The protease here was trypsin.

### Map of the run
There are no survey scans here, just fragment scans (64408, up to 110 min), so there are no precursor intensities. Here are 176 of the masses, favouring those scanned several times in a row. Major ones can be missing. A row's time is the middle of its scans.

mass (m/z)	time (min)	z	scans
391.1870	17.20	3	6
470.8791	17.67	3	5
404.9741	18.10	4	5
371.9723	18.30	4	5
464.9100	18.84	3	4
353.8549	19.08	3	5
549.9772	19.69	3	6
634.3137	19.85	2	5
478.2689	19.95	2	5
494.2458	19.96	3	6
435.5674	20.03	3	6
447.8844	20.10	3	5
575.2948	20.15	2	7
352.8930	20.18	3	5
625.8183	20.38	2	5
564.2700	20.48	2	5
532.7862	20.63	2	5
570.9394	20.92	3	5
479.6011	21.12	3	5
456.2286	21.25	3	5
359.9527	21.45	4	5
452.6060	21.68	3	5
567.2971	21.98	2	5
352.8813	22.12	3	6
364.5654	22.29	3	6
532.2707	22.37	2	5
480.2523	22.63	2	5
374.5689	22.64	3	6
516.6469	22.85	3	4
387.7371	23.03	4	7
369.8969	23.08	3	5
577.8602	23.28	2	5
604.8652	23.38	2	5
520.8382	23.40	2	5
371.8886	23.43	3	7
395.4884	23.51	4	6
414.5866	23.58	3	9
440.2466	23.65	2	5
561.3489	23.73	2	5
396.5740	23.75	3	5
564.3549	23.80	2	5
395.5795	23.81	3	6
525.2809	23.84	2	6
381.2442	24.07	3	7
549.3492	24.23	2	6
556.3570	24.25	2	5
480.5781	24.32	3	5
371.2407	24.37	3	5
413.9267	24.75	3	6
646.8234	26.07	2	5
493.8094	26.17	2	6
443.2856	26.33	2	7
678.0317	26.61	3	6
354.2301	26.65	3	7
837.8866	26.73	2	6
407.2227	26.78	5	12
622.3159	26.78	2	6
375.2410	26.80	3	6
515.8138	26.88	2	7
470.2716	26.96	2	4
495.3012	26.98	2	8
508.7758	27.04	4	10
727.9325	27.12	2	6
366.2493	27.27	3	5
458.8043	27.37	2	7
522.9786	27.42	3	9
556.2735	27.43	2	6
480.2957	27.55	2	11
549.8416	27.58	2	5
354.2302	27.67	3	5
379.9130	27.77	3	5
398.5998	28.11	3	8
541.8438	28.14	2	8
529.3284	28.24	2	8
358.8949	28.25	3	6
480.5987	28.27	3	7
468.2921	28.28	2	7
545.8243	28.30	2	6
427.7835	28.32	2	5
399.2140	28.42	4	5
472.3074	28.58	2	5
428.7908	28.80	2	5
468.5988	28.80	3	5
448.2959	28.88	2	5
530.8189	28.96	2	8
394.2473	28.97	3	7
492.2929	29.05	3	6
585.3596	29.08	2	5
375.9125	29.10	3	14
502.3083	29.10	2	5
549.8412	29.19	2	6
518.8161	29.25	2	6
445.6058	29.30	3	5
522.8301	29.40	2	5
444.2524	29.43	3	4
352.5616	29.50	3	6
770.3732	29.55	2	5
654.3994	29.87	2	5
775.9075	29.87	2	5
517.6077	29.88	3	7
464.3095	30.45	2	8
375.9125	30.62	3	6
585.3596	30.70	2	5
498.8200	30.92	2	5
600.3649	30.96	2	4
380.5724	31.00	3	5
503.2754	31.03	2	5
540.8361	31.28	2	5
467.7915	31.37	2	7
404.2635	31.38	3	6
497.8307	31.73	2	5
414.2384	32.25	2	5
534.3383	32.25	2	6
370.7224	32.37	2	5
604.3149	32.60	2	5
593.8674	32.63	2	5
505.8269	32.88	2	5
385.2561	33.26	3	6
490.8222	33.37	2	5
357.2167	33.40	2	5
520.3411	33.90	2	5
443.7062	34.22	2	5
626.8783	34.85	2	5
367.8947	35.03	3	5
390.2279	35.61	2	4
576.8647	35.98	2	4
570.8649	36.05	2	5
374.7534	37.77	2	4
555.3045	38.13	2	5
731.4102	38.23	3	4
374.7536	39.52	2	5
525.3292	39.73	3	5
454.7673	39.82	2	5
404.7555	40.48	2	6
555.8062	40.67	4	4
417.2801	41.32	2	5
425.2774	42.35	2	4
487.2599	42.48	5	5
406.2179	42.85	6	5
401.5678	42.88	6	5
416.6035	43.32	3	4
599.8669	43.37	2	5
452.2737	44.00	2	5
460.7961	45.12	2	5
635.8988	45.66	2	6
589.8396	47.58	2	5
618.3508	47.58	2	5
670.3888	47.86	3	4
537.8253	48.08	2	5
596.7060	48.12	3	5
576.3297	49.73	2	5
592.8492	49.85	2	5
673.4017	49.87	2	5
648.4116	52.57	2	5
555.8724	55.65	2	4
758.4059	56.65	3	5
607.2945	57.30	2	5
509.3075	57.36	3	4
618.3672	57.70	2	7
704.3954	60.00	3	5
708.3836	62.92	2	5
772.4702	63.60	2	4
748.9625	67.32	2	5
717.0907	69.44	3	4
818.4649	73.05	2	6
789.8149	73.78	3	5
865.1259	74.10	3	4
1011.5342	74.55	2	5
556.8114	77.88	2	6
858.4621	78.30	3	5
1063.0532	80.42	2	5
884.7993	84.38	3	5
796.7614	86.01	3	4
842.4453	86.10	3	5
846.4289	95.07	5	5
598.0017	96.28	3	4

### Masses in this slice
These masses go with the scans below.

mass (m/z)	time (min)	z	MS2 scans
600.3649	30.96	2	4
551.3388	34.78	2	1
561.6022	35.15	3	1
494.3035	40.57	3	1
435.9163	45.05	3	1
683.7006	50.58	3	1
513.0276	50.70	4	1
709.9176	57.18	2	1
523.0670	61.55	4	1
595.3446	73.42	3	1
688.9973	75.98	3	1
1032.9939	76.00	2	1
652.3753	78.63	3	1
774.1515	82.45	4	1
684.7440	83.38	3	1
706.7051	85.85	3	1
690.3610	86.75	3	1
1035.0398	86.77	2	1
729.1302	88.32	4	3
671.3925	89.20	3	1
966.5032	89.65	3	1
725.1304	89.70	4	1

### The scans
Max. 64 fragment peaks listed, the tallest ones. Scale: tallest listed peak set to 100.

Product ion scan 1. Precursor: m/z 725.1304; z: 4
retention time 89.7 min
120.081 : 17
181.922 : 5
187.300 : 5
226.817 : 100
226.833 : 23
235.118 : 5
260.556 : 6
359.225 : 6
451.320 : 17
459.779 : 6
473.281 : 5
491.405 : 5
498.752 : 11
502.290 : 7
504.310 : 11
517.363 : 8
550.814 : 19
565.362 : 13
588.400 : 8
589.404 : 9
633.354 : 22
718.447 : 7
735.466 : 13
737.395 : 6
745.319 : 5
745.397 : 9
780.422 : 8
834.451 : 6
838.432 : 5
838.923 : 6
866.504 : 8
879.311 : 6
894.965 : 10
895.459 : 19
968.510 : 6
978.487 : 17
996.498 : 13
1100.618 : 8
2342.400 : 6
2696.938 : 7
Proposed peptides:
- [+304.2071]-AQEFDTILSDIEMPHMNGLK[+304.2071]	confident
Peak identities:
- imm. F, 120.081
- int PH, 235.118
- y1, 451.320
- y6 2+, 502.290
- b2, 504.310
- y7 2+, 550.814
- b3, 633.354
- y4-NH3, 718.447
- y4, 735.466
- y10 2+, 737.395
- b4, 780.422
- y12 2+, 838.432
- y5, 866.504
- y13 2+, 894.965
- b5, 895.459
- b6-H2O, 978.487
- b6, 996.498
- y7, 1100.618

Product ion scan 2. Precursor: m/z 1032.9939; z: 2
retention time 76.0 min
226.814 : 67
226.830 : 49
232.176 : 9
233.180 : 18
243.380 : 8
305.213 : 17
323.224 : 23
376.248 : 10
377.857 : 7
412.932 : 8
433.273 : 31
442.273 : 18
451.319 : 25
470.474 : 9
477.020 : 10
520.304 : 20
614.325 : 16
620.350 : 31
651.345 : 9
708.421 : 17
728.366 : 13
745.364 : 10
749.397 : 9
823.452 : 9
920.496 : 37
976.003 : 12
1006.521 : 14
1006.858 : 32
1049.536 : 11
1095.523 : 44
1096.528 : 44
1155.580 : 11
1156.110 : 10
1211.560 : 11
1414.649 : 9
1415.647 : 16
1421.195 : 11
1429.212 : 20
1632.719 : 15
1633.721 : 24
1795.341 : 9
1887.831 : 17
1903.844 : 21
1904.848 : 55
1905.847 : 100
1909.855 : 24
Proposed peptides:
- [+304.2071]-QSMGFDTNMEGGFLAR	fairly confident
Peak identities:
- whole tag, 305.213
- b1, 433.273
- b2, 520.304
- y6, 620.350
- b3, 651.345
- y7, 749.397
- y10, 1095.523
- y10 13C, 1096.528
- y13, 1414.649
- y15, 1632.719
- y15 13C, 1633.721

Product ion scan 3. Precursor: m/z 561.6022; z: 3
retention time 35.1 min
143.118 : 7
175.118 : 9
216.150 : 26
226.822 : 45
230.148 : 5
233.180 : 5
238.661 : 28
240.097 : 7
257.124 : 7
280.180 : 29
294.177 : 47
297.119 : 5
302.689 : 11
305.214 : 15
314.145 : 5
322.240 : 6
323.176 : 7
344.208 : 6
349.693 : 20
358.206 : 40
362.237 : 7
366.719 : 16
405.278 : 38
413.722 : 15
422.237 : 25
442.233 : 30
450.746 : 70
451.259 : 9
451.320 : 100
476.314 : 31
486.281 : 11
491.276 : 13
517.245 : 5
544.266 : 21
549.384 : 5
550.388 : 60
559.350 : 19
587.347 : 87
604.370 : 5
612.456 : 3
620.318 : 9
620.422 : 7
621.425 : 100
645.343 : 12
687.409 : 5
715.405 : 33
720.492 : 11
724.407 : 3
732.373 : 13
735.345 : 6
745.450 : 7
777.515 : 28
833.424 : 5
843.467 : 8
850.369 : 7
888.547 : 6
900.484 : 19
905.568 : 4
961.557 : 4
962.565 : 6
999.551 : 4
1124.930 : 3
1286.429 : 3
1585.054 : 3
Proposed peptides:
- [+304.2071]-GEEDDTSGHYLR	fairly confident
Peak identities:
- y1, 175.118
- whole tag, 305.214
- y5 2+, 323.176
- b1, 362.237
- y3, 451.259
- b2, 491.276
- b3, 620.318
- y5, 645.343
- y6, 732.373
- b4, 735.345
- y7, 833.424
- b5, 850.369

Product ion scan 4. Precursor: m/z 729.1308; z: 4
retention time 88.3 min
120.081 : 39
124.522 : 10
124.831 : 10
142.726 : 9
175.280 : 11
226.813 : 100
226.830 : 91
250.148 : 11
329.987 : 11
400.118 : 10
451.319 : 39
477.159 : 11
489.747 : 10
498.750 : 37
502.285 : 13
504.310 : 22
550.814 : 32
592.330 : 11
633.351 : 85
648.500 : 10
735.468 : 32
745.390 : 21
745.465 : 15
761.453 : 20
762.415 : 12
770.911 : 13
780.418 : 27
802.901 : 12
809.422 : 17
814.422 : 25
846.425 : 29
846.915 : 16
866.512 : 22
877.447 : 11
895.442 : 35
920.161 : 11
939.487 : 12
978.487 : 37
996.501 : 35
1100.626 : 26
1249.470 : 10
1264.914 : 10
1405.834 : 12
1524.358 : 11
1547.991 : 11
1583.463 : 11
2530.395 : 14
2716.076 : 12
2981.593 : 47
Against scan 1, the neutral mass is about 16.00 Da heavier. Recurring here: scan 1's b5, b6, y1, y4, y5, y6 2+, y7 and y7 2+. Moved by the same mass, divided by the ion's charge: scan 1's y10 2+ to 745.390, y12 2+ to 846.425.
Proposed peptides:
- [+304.2071]-AQEFDTILSDIEM[+15.9949]PHMNGLK[+304.2071]	confident
Peak identities:
- imm. F, 120.081
- y1, 451.319
- y6 2+, 502.285
- b2, 504.310
- y7 2+, 550.814
- b3, 633.351
- y4, 735.468
- y10 2+, 745.390
- b4-H2O, 762.415
- y11-CH4SO 2+, 770.911
- b4, 780.418
- y11 2+, 802.901
- y12-CH4SO 2+, 814.422
- y12 2+, 846.425
- y5, 866.512
- b5-H2O, 877.447
- b5, 895.442
- b6-H2O, 978.487
- b6, 996.501
- y7, 1100.626

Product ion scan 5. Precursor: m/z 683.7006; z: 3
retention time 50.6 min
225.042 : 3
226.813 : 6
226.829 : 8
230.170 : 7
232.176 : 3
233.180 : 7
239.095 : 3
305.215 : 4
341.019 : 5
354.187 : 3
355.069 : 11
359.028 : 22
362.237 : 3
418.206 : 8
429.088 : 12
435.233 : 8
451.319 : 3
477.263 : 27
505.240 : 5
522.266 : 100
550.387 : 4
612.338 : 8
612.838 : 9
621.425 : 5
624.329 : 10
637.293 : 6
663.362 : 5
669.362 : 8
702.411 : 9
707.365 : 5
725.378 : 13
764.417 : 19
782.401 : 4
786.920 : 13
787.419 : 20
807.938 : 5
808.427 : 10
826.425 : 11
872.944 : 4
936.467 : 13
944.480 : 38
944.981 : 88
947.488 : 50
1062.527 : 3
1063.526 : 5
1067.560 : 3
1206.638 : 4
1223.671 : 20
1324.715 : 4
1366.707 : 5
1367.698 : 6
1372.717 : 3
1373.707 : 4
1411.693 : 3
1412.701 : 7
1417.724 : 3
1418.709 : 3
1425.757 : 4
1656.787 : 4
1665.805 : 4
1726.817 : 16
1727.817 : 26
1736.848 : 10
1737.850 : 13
Proposed peptides:
- [+304.2071]-GDFTTPGK[+304.2071]DSPYR	confident
Peak identities:
- whole tag, 305.215
- b1, 362.237
- y3-NH3, 418.206
- y3, 435.233
- b2, 477.263
- y4-NH3, 505.240
- y4, 522.266
- y8 2+, 612.338
- y8 2+ 13C, 612.838
- b3, 624.329
- y5, 637.293
- int PGK[+304.2071]D, 702.411
- b4-H2O, 707.365
- b4, 725.378
- b9 2+, 764.417
- y11 2+, 786.920
- y11 2+ 13C, 787.419
- b10 2+, 807.938
- b5, 826.425
- y8-NH3, 1206.638
- y8, 1223.671
- y9, 1324.715
- y10, 1425.757

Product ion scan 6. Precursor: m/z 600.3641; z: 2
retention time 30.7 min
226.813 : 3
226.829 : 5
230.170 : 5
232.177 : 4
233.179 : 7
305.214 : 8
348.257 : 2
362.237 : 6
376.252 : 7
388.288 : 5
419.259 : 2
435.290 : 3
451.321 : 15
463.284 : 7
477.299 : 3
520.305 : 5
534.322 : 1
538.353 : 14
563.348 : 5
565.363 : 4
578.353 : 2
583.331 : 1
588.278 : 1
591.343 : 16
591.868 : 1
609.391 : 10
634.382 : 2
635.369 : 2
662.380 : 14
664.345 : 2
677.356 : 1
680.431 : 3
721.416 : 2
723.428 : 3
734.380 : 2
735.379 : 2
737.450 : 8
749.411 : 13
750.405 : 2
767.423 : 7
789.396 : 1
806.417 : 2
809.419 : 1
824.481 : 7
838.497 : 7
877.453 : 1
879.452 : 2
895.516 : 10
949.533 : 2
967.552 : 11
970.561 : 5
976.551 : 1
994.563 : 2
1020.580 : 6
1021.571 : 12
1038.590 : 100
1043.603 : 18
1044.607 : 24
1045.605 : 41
Proposed peptides:
- [+304.2071]-GTGAASK[+304.2071]	confident
Peak identities:
- whole tag, 305.214
- b1, 362.237
- a2, 435.290
- y1, 451.321
- b2, 463.284
- b3, 520.305
- y2, 538.353
- a4, 563.348
- b4, 591.343
- y3, 609.391
- a5, 634.382
- b5, 662.380
- y4, 680.431
- a6, 721.416
- y5, 737.450
- b6, 749.411
- y6, 838.497

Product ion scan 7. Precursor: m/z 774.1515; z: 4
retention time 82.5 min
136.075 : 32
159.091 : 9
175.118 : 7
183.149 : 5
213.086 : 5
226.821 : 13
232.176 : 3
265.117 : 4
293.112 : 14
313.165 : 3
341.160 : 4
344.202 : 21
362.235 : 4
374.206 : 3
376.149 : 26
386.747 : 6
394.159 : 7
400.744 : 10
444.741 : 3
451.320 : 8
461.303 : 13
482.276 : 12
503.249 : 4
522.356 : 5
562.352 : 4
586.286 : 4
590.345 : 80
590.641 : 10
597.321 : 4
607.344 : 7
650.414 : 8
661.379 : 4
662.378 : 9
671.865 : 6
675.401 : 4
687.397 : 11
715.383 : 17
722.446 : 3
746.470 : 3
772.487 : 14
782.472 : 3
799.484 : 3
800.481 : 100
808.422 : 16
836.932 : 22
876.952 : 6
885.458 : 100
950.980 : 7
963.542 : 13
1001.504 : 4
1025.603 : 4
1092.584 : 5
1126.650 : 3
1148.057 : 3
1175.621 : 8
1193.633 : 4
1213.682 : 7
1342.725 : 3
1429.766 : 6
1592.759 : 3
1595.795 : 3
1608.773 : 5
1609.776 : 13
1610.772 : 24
Proposed peptides:
- [+304.2071]-GVEPIYETMPGWSESTFGVK[+304.2071]DR	confident
Peak identities:
- imm. Y, 136.075
- imm. W, 159.091
- y1, 175.118
- int YE-CO, 265.117
- int YE, 293.112
- int PGW, 341.160
- b1, 362.235
- int PIY, 374.206
- int YET-H2O, 376.149
- int YET, 394.159
- b2, 461.303
- int EPIY, 503.249
- a3, 562.352
- b3, 590.345
- y13 3+, 590.641
- y8 2+, 607.344
- y9 2+, 671.865
- b4, 687.397
- y10 2+, 715.383
- y3, 722.446
- a5, 772.487
- b5-H2O, 782.472
- b5, 800.481
- y11 2+, 808.422
- y12 2+, 836.932
- y13-NH3 2+, 876.952
- y13 2+, 885.458
- y14 2+, 950.980
- b6, 963.542
- y15 2+, 1001.504
- y6, 1025.603
- b7, 1092.584
- y7, 1126.650
- b8-H2O, 1175.621
- b8, 1193.633
- y8, 1213.682
- y9, 1342.725
- y10, 1429.766

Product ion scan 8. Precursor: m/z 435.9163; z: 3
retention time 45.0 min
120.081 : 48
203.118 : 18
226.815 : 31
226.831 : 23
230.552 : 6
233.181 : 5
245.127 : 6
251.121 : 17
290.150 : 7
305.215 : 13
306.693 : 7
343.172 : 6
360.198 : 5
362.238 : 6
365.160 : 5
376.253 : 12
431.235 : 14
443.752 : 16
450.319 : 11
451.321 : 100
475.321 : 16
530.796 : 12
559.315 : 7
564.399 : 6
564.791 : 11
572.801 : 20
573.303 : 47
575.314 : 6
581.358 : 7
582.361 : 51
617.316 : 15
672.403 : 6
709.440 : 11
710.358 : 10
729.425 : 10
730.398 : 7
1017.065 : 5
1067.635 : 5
Proposed peptides:
- [+304.2071]-DRLWANAR	fairly confident
Peak identities:
- whole tag, 305.215
- y3-NH3, 343.172
- y3, 360.198
- y4, 431.235
- y7 2+, 443.752
- b6 2+, 530.796
- b2-NH3, 559.315
- y5, 617.316
- b3-NH3, 672.403
- y6, 730.398

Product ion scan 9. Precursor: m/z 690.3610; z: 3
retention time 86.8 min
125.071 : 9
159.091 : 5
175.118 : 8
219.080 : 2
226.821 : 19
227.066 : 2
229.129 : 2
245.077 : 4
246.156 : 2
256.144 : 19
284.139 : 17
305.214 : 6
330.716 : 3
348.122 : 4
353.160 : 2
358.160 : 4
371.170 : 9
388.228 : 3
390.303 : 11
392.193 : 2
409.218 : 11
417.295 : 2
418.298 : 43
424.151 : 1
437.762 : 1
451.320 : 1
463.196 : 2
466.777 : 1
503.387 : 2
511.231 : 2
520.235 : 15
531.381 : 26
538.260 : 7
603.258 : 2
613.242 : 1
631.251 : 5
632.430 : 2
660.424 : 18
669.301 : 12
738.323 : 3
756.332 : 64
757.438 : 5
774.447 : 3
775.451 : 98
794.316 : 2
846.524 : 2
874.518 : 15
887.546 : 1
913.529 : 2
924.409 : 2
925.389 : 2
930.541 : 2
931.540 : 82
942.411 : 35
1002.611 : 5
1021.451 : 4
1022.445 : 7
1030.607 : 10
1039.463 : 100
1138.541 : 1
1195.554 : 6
Proposed peptides:
- [+304.2071]-IIEDVGVPWSMEYAR	confident
Peak identities:
- imm. W, 159.091
- y1, 175.118
- int SM, 219.080
- int ED-H2O, 227.066
- y2-NH3, 229.129
- int ED, 245.077
- y2, 246.156
- int PW-CO, 256.144
- int PW, 284.139
- whole tag, 305.214
- int SME, 348.122
- int PWS-H2O, 353.160
- int IED, 358.160
- int PWS, 371.170
- a1, 390.303
- y3-NH3, 392.193
- y3, 409.218
- b1, 418.298
- int MEY, 424.151
- y7-NH3 2+, 463.196
- a2, 503.387
- y8-H2O 2+, 511.231
- y8 2+, 520.235
- b2, 531.381
- y4, 538.260
- int PWSME, 631.251
- a3, 632.430
- b3, 660.424
- y5, 669.301
- y6-H2O, 738.323
- y6, 756.332
- b4-H2O, 757.438
- b4, 775.451
- int PWSMEY, 794.316
- a5, 846.524
- b5, 874.518
- b6-H2O, 913.529
- y7-H2O, 924.409
- y7-NH3, 925.389
- b6, 931.540
- y7, 942.411
- a7, 1002.611
- y8-H2O, 1021.451
- y8-NH3, 1022.445
- b7, 1030.607
- y8, 1039.463
- y9, 1138.541
- y10, 1195.554

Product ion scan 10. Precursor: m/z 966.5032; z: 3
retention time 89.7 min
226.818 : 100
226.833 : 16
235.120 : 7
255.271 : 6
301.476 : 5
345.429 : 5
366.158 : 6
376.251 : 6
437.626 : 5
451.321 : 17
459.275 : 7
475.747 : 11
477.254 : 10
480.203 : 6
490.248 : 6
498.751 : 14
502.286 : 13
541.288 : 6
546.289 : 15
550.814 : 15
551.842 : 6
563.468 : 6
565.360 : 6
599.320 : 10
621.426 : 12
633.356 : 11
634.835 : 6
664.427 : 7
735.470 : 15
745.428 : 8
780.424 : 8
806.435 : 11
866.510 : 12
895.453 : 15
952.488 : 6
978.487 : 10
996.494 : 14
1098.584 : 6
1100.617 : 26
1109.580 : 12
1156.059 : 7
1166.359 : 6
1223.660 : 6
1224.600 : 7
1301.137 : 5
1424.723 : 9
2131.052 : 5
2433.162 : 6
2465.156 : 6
The same neutral mass as scan 1, at another charge and at about the same time. Shared peaks include scan 1's b5, b6, y1, y4, y5, y6 2+, y7 and y7 2+.
Proposed peptides:
- [+304.2071]-AQEFDTILSDIEMPHMNGLK[+304.2071]	confident
Peak identities:
- int MPH, 366.158
- b1, 376.251
- y1, 451.321
- int PHMN, 480.203
- y6 2+, 502.286
- y7 2+, 550.814
- y3, 621.426
- b3, 633.356
- y4, 735.470
- b4, 780.424
- y5, 866.510
- b5, 895.453
- b6-H2O, 978.487
- b6, 996.494
- y7, 1100.617
- b7, 1109.580
- b10, 1424.723

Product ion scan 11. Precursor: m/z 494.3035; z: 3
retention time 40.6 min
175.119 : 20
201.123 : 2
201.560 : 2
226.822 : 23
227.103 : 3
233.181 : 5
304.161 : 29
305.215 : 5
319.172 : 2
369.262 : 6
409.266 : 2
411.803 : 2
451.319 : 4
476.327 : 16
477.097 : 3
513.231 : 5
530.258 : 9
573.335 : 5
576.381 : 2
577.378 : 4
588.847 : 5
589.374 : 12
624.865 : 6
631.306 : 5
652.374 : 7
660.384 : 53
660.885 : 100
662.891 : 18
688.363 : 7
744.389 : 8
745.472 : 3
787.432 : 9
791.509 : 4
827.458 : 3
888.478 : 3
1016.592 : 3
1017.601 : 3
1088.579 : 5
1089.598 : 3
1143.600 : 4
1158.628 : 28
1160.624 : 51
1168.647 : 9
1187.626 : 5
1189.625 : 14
Proposed peptides:
- [+304.2071]-K[+304.2071]LTPEER	confident
Peak identities:
- y1, 175.119
- y2, 304.161
- whole tag, 305.215
- b1 2+, 369.262
- b3 2+, 476.327
- y4-NH3, 513.231
- y4, 530.258
- b5 2+, 589.374
- y5, 631.306
- y6, 744.389

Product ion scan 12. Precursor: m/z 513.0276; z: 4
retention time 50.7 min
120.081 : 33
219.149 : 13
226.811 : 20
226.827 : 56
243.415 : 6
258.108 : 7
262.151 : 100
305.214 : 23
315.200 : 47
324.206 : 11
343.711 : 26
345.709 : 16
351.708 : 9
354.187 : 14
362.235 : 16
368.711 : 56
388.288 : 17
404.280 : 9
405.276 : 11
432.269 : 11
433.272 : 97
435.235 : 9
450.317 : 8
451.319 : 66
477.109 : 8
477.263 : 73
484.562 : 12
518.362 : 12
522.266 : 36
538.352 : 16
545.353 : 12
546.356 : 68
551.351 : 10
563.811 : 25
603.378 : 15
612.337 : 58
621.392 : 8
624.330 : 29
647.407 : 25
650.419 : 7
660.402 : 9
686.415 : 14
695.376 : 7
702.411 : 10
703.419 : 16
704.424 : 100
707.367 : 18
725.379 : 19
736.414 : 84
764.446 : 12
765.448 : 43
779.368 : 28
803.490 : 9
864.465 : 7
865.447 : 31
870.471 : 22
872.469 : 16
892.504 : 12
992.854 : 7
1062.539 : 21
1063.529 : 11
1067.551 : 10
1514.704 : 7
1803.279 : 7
Same neutral mass as scan 5, in a different charge state and at about the same time. Shared peaks include that scan's b1, b2, b3, b4, y3, y4 and y8 2+.
Proposed peptides:
- [+304.2071]-GDFTTPGK[+304.2071]DSPYR	confident
Peak identities:
- imm. F, 120.081
- whole tag, 305.214
- b1, 362.235
- y3, 435.235
- b2, 477.263
- y4, 522.266
- y7 2+, 563.811
- y8 2+, 612.337
- b3, 624.330
- b4-H2O, 707.367
- b4, 725.379

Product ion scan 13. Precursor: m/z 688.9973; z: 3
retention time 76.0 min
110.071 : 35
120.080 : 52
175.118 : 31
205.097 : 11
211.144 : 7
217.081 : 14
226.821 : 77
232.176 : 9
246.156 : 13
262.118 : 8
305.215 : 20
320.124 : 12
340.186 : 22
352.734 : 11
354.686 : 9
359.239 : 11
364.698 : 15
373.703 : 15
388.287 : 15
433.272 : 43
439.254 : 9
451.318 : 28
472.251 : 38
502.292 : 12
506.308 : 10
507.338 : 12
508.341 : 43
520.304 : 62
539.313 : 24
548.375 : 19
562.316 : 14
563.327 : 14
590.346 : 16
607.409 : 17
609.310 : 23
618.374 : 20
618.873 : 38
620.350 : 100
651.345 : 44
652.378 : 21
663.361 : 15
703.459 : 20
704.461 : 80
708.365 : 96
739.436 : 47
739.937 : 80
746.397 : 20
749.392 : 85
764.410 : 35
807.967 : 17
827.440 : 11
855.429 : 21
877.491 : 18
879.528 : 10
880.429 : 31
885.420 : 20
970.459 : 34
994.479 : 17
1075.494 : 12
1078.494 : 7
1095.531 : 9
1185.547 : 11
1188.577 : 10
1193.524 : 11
The same neutral mass as scan 2, at another charge and at about the same time. Shared peaks include scan 2's b1, b2, b3, y6, y7 and y10.
Proposed peptides:
- [+304.2071]-QSMGFDTNMEGGFLAR	confident
Peak identities:
- imm. F, 120.080
- y1, 175.118
- int GF, 205.097
- int DT, 217.081
- y2, 246.156
- int GGF, 262.118
- whole tag, 305.215
- int GFD, 320.124
- y3, 359.239
- b1, 433.272
- b2-H2O, 502.292
- y4, 506.308
- b2, 520.304
- y5, 563.327
- y6, 620.350
- b3, 651.345
- b4, 708.365
- y7, 749.392
- a5, 827.440
- b5, 855.429
- y8, 880.429
- b6, 970.459
- y9, 994.479
- y10-NH3, 1078.494
- y10, 1095.531
- b8, 1185.547
- y11-NH3, 1193.524

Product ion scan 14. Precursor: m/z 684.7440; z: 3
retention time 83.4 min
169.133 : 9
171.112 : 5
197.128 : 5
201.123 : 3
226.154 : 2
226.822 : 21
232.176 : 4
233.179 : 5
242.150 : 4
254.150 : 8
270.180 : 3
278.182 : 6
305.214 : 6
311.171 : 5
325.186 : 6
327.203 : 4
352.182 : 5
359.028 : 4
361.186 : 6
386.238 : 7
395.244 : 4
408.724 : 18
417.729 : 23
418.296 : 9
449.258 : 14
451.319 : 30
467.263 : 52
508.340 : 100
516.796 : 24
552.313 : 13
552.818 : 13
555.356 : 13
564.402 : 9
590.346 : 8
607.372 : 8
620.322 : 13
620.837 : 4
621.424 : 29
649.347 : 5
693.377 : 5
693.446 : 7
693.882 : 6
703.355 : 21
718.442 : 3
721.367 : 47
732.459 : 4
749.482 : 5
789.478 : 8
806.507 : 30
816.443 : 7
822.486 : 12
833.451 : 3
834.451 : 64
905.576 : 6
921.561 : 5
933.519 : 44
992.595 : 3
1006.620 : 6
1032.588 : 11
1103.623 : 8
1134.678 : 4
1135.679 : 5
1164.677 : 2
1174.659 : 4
Proposed peptides:
- GIDK[+304.2071]AVTAAVEELK[+304.2071]	fairly confident
Peak identities:
- b2, 171.112
- whole tag, 305.214
- b5-H2O 2+, 386.238
- b5 2+, 395.244
- y1, 451.319
- y2, 564.402
- y3, 693.446
- b4, 718.442
- b5, 789.478
- y4, 822.486
- y5, 921.561
- y6, 992.595
- y8, 1164.677

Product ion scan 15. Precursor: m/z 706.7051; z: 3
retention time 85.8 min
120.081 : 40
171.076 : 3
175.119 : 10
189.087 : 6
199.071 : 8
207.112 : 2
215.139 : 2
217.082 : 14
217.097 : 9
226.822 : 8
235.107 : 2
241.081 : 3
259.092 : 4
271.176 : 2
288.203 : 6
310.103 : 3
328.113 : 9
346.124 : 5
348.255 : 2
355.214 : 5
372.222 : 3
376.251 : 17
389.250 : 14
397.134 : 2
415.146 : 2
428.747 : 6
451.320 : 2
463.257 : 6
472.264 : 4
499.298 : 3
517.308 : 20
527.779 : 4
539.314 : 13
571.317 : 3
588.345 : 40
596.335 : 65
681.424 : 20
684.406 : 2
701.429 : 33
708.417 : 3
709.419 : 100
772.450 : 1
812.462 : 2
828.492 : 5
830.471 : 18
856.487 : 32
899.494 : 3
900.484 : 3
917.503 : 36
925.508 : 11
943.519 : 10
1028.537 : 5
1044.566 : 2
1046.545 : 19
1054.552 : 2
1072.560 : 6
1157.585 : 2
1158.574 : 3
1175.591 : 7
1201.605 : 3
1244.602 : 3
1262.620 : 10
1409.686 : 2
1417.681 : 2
Proposed peptides:
- [+304.2071]-AYGLFSEESELAQTLR	confident
Peak identities:
- imm. F, 120.081
- y1, 175.119
- int SE-CO, 189.087
- int SE-H2O, 199.071
- int FS-CO, 207.112
- int TL, 215.139
- int SE, 217.082
- int FS-H2O, 217.097
- int FS, 235.107
- int EE-H2O, 241.081
- int EE, 259.092
- y2-NH3, 271.176
- y2, 288.203
- int SEE-H2O, 328.113
- int SEE, 346.124
- a1, 348.255
- y3-NH3, 372.222
- b1, 376.251
- y3, 389.250
- y4-H2O, 499.298
- y4, 517.308
- b2, 539.314
- y5-NH3, 571.317
- y5, 588.345
- b3, 596.335
- a4, 681.424
- y6-NH3, 684.406
- y6, 701.429
- b4, 709.419
- y7-H2O, 812.462
- a5, 828.492
- y7, 830.471
- b5, 856.487
- y8-H2O, 899.494
- y8-NH3, 900.484
- y8, 917.503
- b6-H2O, 925.508
- b6, 943.519
- y9-H2O, 1028.537
- a7, 1044.566
- y9, 1046.545
- b7-H2O, 1054.552
- b7, 1072.560
- y10-H2O, 1157.585
- y10, 1175.591
- b8, 1201.605
- y11-H2O, 1244.602
- y11, 1262.620
- y12, 1409.686
- b10, 1417.681

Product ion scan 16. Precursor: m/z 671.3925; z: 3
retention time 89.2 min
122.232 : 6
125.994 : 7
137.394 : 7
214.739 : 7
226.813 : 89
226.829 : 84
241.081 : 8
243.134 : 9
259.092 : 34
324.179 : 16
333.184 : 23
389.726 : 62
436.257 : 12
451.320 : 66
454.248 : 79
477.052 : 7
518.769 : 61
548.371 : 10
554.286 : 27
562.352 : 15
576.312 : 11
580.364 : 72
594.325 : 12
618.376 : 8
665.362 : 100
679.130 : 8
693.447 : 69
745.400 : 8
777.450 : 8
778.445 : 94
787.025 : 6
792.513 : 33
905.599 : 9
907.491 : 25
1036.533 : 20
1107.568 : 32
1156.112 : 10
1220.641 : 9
Proposed peptides:
- [+304.2071]-MASAIEEALVLEK[+304.2071]	confident
Peak identities:
- int EE-H2O, 241.081
- int IE, 243.134
- int EE, 259.092
- b1, 436.257
- y1, 451.320
- y2-H2O, 562.352
- b3-H2O, 576.312
- y2, 580.364
- b3, 594.325
- b4, 665.362
- y3, 693.447
- b5, 778.445
- y4, 792.513
- y5, 905.599
- b6, 907.491
- b7, 1036.533
- b8, 1107.568
- b9, 1220.641

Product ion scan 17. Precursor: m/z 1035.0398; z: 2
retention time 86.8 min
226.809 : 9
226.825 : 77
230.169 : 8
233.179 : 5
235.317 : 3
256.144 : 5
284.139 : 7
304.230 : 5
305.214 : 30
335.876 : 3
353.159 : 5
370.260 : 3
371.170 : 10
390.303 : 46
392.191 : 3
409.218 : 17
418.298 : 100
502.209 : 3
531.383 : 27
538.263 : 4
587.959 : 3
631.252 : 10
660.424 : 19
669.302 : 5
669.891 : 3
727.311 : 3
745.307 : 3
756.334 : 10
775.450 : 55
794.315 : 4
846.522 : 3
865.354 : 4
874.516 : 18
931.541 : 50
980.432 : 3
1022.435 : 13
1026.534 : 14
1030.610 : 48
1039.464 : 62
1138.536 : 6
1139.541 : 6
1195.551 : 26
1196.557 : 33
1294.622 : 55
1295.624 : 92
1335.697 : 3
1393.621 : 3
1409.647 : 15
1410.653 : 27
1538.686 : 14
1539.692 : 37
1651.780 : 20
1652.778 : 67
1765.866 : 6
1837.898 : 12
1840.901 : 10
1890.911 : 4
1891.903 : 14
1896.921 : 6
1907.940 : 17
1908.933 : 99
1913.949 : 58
Same neutral mass as scan 9, at another charge and at about the same time. Shared peaks include that scan's b7, y3, y4, y5, y6, y8, y9 and y10.
Proposed peptides:
- [+304.2071]-IIEDVGVPWSMEYAR	confident
Peak identities:
- int PW-CO, 256.144
- int PW, 284.139
- whole tag, 305.214
- int PWS-H2O, 353.159
- int PWS, 371.170
- a1, 390.303
- y3-NH3, 392.191
- y3, 409.218
- b1, 418.298
- int PWSM, 502.209
- b2, 531.383
- y4, 538.263
- int PWSME, 631.252
- b3, 660.424
- y5, 669.302
- y6, 756.334
- b4, 775.450
- int PWSMEY, 794.315
- a5, 846.522
- b5, 874.516
- b6, 931.541
- y8-NH3, 1022.435
- p-NH3 2+, 1026.534
- b7, 1030.610
- y8, 1039.464
- y9, 1138.536
- y9 13C, 1139.541
- y10, 1195.551
- y10 13C, 1196.557
- y11, 1294.622
- y12, 1409.647
- y13, 1538.686
- y14, 1651.780

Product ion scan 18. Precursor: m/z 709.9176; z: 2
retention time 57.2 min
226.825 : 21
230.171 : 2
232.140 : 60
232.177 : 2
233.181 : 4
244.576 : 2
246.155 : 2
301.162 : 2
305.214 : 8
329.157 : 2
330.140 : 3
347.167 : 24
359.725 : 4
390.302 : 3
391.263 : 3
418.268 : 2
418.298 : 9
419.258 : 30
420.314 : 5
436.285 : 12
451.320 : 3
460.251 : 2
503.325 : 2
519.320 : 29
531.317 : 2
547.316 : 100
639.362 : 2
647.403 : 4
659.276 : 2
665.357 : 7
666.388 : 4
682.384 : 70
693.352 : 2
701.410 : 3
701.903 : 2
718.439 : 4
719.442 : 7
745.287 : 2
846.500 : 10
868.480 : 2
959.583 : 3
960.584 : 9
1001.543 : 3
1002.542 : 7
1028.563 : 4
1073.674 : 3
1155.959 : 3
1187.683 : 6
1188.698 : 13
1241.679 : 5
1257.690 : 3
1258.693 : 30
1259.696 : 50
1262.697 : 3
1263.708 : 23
Proposed peptides:
- [+304.2071]-LTQAQLIN[+0.9840]GR	confident
Peak identities:
- y2, 232.140
- whole tag, 305.214
- y3-H2O, 329.157
- y3-NH3, 330.140
- y3, 347.167
- a1, 390.302
- b1, 418.298
- y4, 460.251
- b3, 647.403
- p-NH3 2+, 701.410
- b4, 718.439
- b5, 846.500
- b6, 959.583
- y9, 1001.543
- b8, 1187.683

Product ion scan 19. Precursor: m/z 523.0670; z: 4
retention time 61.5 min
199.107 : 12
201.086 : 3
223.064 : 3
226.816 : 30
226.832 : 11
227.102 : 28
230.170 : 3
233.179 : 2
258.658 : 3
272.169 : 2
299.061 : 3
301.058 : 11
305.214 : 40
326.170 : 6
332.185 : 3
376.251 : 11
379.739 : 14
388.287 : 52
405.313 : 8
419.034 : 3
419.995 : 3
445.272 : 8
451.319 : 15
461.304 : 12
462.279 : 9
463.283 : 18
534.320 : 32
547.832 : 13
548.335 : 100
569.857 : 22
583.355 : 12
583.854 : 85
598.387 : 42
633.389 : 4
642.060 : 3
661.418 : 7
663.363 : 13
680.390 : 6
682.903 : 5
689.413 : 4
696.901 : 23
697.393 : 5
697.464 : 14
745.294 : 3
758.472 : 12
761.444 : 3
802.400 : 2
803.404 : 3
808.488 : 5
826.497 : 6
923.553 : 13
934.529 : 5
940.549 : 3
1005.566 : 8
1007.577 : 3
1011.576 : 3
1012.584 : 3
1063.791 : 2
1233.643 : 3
Proposed peptides:
- [+304.2071]-ASAEK[+304.2071]APEVK[+304.2071]F	confident
Peak identities:
- int PE-CO, 199.107
- int AE, 201.086
- int PE, 227.102
- whole tag, 305.214
- int PEV, 326.170
- b1, 376.251
- b2-H2O, 445.272
- y5 2+, 462.279
- b2, 463.283
- b3, 534.320
- b5 2+, 548.335
- b6 2+, 583.854
- y2, 598.387
- int AEK[+304.2071], 633.389
- b10 3+, 642.060
- int EVK[+304.2071], 661.418
- b4, 663.363
- b8 2+, 696.901
- int PEVK[+304.2071], 758.472
- y4-H2O, 808.488
- y4, 826.497
- y5, 923.553

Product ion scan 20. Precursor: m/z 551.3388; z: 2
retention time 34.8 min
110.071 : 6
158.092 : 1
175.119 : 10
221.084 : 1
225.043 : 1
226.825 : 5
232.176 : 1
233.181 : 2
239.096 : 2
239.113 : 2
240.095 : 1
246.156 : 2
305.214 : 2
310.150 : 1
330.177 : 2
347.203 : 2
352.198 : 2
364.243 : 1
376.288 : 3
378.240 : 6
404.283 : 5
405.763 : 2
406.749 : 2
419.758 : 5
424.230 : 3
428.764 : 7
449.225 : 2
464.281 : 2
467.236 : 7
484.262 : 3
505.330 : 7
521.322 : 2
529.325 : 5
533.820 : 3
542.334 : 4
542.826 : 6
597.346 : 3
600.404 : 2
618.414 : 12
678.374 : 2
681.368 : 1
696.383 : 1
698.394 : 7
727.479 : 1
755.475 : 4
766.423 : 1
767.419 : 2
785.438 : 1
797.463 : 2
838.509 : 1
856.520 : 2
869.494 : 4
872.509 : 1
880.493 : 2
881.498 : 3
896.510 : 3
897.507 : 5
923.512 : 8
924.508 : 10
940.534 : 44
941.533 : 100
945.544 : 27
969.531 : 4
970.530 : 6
Proposed peptides:
- [+304.2071]-VTIHTAR	confident
Peak identities:
- imm. H, 110.071
- y1-NH3, 158.092
- y1, 175.119
- y2, 246.156
- whole tag, 305.214
- int HTA, 310.150
- y3-NH3, 330.177
- y3, 347.203
- int TIH, 352.198
- a1, 376.288
- b4 2+, 378.240
- b1, 404.283
- b5-H2O 2+, 419.758
- b5 2+, 428.764
- b6 2+, 464.281
- y4-NH3, 467.236
- y4, 484.262
- b2, 505.330
- p-H2O 2+, 542.334
- p-NH3 2+, 542.826
- y5, 597.346
- b3-H2O, 600.404
- b3, 618.414
- y6-NH3, 681.368
- y6, 698.394
- a4, 727.479
- b4, 755.475
- b5-H2O, 838.509
- b5, 856.520

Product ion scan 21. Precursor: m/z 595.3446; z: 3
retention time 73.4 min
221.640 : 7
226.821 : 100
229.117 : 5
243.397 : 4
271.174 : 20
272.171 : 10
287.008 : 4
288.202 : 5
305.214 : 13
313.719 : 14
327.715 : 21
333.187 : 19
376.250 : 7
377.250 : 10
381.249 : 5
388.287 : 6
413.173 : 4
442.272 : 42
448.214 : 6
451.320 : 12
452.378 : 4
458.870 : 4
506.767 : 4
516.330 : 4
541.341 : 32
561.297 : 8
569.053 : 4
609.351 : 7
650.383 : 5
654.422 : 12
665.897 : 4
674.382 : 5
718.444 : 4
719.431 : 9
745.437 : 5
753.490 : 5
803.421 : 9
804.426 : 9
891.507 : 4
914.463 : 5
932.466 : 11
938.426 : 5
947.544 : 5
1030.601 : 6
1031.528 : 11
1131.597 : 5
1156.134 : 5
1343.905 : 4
Proposed peptides:
- [+304.2071]-HVIVVEEIIDTGR	confident
Peak identities:
- b1 2+, 221.640
- int VE, 229.117
- b2 2+, 271.174
- whole tag, 305.214
- b3 2+, 327.715
- y3, 333.187
- b4 2+, 377.250
- b1, 442.272
- y4, 448.214
- b2, 541.341
- y5, 561.297
- b3, 654.422
- y6, 674.382
- b4, 753.490
- y7, 803.421
- y7 13C, 804.426
- y8-H2O, 914.463
- y8, 932.466
- y9, 1031.528

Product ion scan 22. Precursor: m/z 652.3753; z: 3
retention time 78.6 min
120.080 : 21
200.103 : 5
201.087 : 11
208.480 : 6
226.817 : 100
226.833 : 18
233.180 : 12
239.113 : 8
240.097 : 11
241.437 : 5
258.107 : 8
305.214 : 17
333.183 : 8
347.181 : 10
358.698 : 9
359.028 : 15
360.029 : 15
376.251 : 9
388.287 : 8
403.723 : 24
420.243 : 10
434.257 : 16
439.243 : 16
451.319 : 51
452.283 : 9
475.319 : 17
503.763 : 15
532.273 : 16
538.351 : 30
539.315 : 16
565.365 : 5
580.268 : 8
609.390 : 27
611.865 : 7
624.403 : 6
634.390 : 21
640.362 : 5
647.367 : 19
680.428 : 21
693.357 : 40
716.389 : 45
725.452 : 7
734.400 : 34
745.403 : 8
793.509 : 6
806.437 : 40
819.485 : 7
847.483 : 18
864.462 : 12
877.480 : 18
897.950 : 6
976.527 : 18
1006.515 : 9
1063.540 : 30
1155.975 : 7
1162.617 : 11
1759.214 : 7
Proposed peptides:
- [+304.2071]-C[+57.0215]DIIAEGVIAASK[+304.2071]	confident
Peak identities:
- int AEG-H2O, 240.097
- int AEG, 258.107
- whole tag, 305.214
- y1, 451.319
- y2, 538.351
- b2, 580.268
- y3, 609.390
- y4, 680.428
- b3, 693.357
- y5, 793.509
- b4, 806.437
- b5, 877.480
- b6, 1006.515
- b7, 1063.540
- b8, 1162.617

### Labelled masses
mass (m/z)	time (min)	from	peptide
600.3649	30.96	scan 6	[+304.2071]-GTGAASK[+304.2071]
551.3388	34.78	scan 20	[+304.2071]-VTIHTAR
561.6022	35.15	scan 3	[+304.2071]-GEEDDTSGHYLR
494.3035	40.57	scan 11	[+304.2071]-K[+304.2071]LTPEER
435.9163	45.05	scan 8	[+304.2071]-DRLWANAR
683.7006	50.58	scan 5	[+304.2071]-GDFTTPGK[+304.2071]DSPYR
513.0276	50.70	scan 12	[+304.2071]-GDFTTPGK[+304.2071]DSPYR
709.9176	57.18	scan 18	[+304.2071]-LTQAQLIN[+0.9840]GR
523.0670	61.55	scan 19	[+304.2071]-ASAEK[+304.2071]APEVK[+304.2071]F
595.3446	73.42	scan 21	[+304.2071]-HVIVVEEIIDTGR
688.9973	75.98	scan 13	[+304.2071]-QSMGFDTNMEGGFLAR
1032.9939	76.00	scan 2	[+304.2071]-QSMGFDTNMEGGFLAR
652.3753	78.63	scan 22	[+304.2071]-C[+57.0215]DIIAEGVIAASK[+304.2071]
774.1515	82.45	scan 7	[+304.2071]-GVEPIYETMPGWSESTFGVK[+304.2071]DR
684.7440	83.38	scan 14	GIDK[+304.2071]AVTAAVEELK[+304.2071]
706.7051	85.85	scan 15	[+304.2071]-AYGLFSEESELAQTLR
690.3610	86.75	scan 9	[+304.2071]-IIEDVGVPWSMEYAR
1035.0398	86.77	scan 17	[+304.2071]-IIEDVGVPWSMEYAR
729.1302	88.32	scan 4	[+304.2071]-AQEFDTILSDIEM[+15.9949]PHMNGLK[+304.2071]
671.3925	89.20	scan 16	[+304.2071]-MASAIEEALVLEK[+304.2071]
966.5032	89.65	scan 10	[+304.2071]-AQEFDTILSDIEMPHMNGLK[+304.2071]
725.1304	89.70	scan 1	[+304.2071]-AQEFDTILSDIEMPHMNGLK[+304.2071]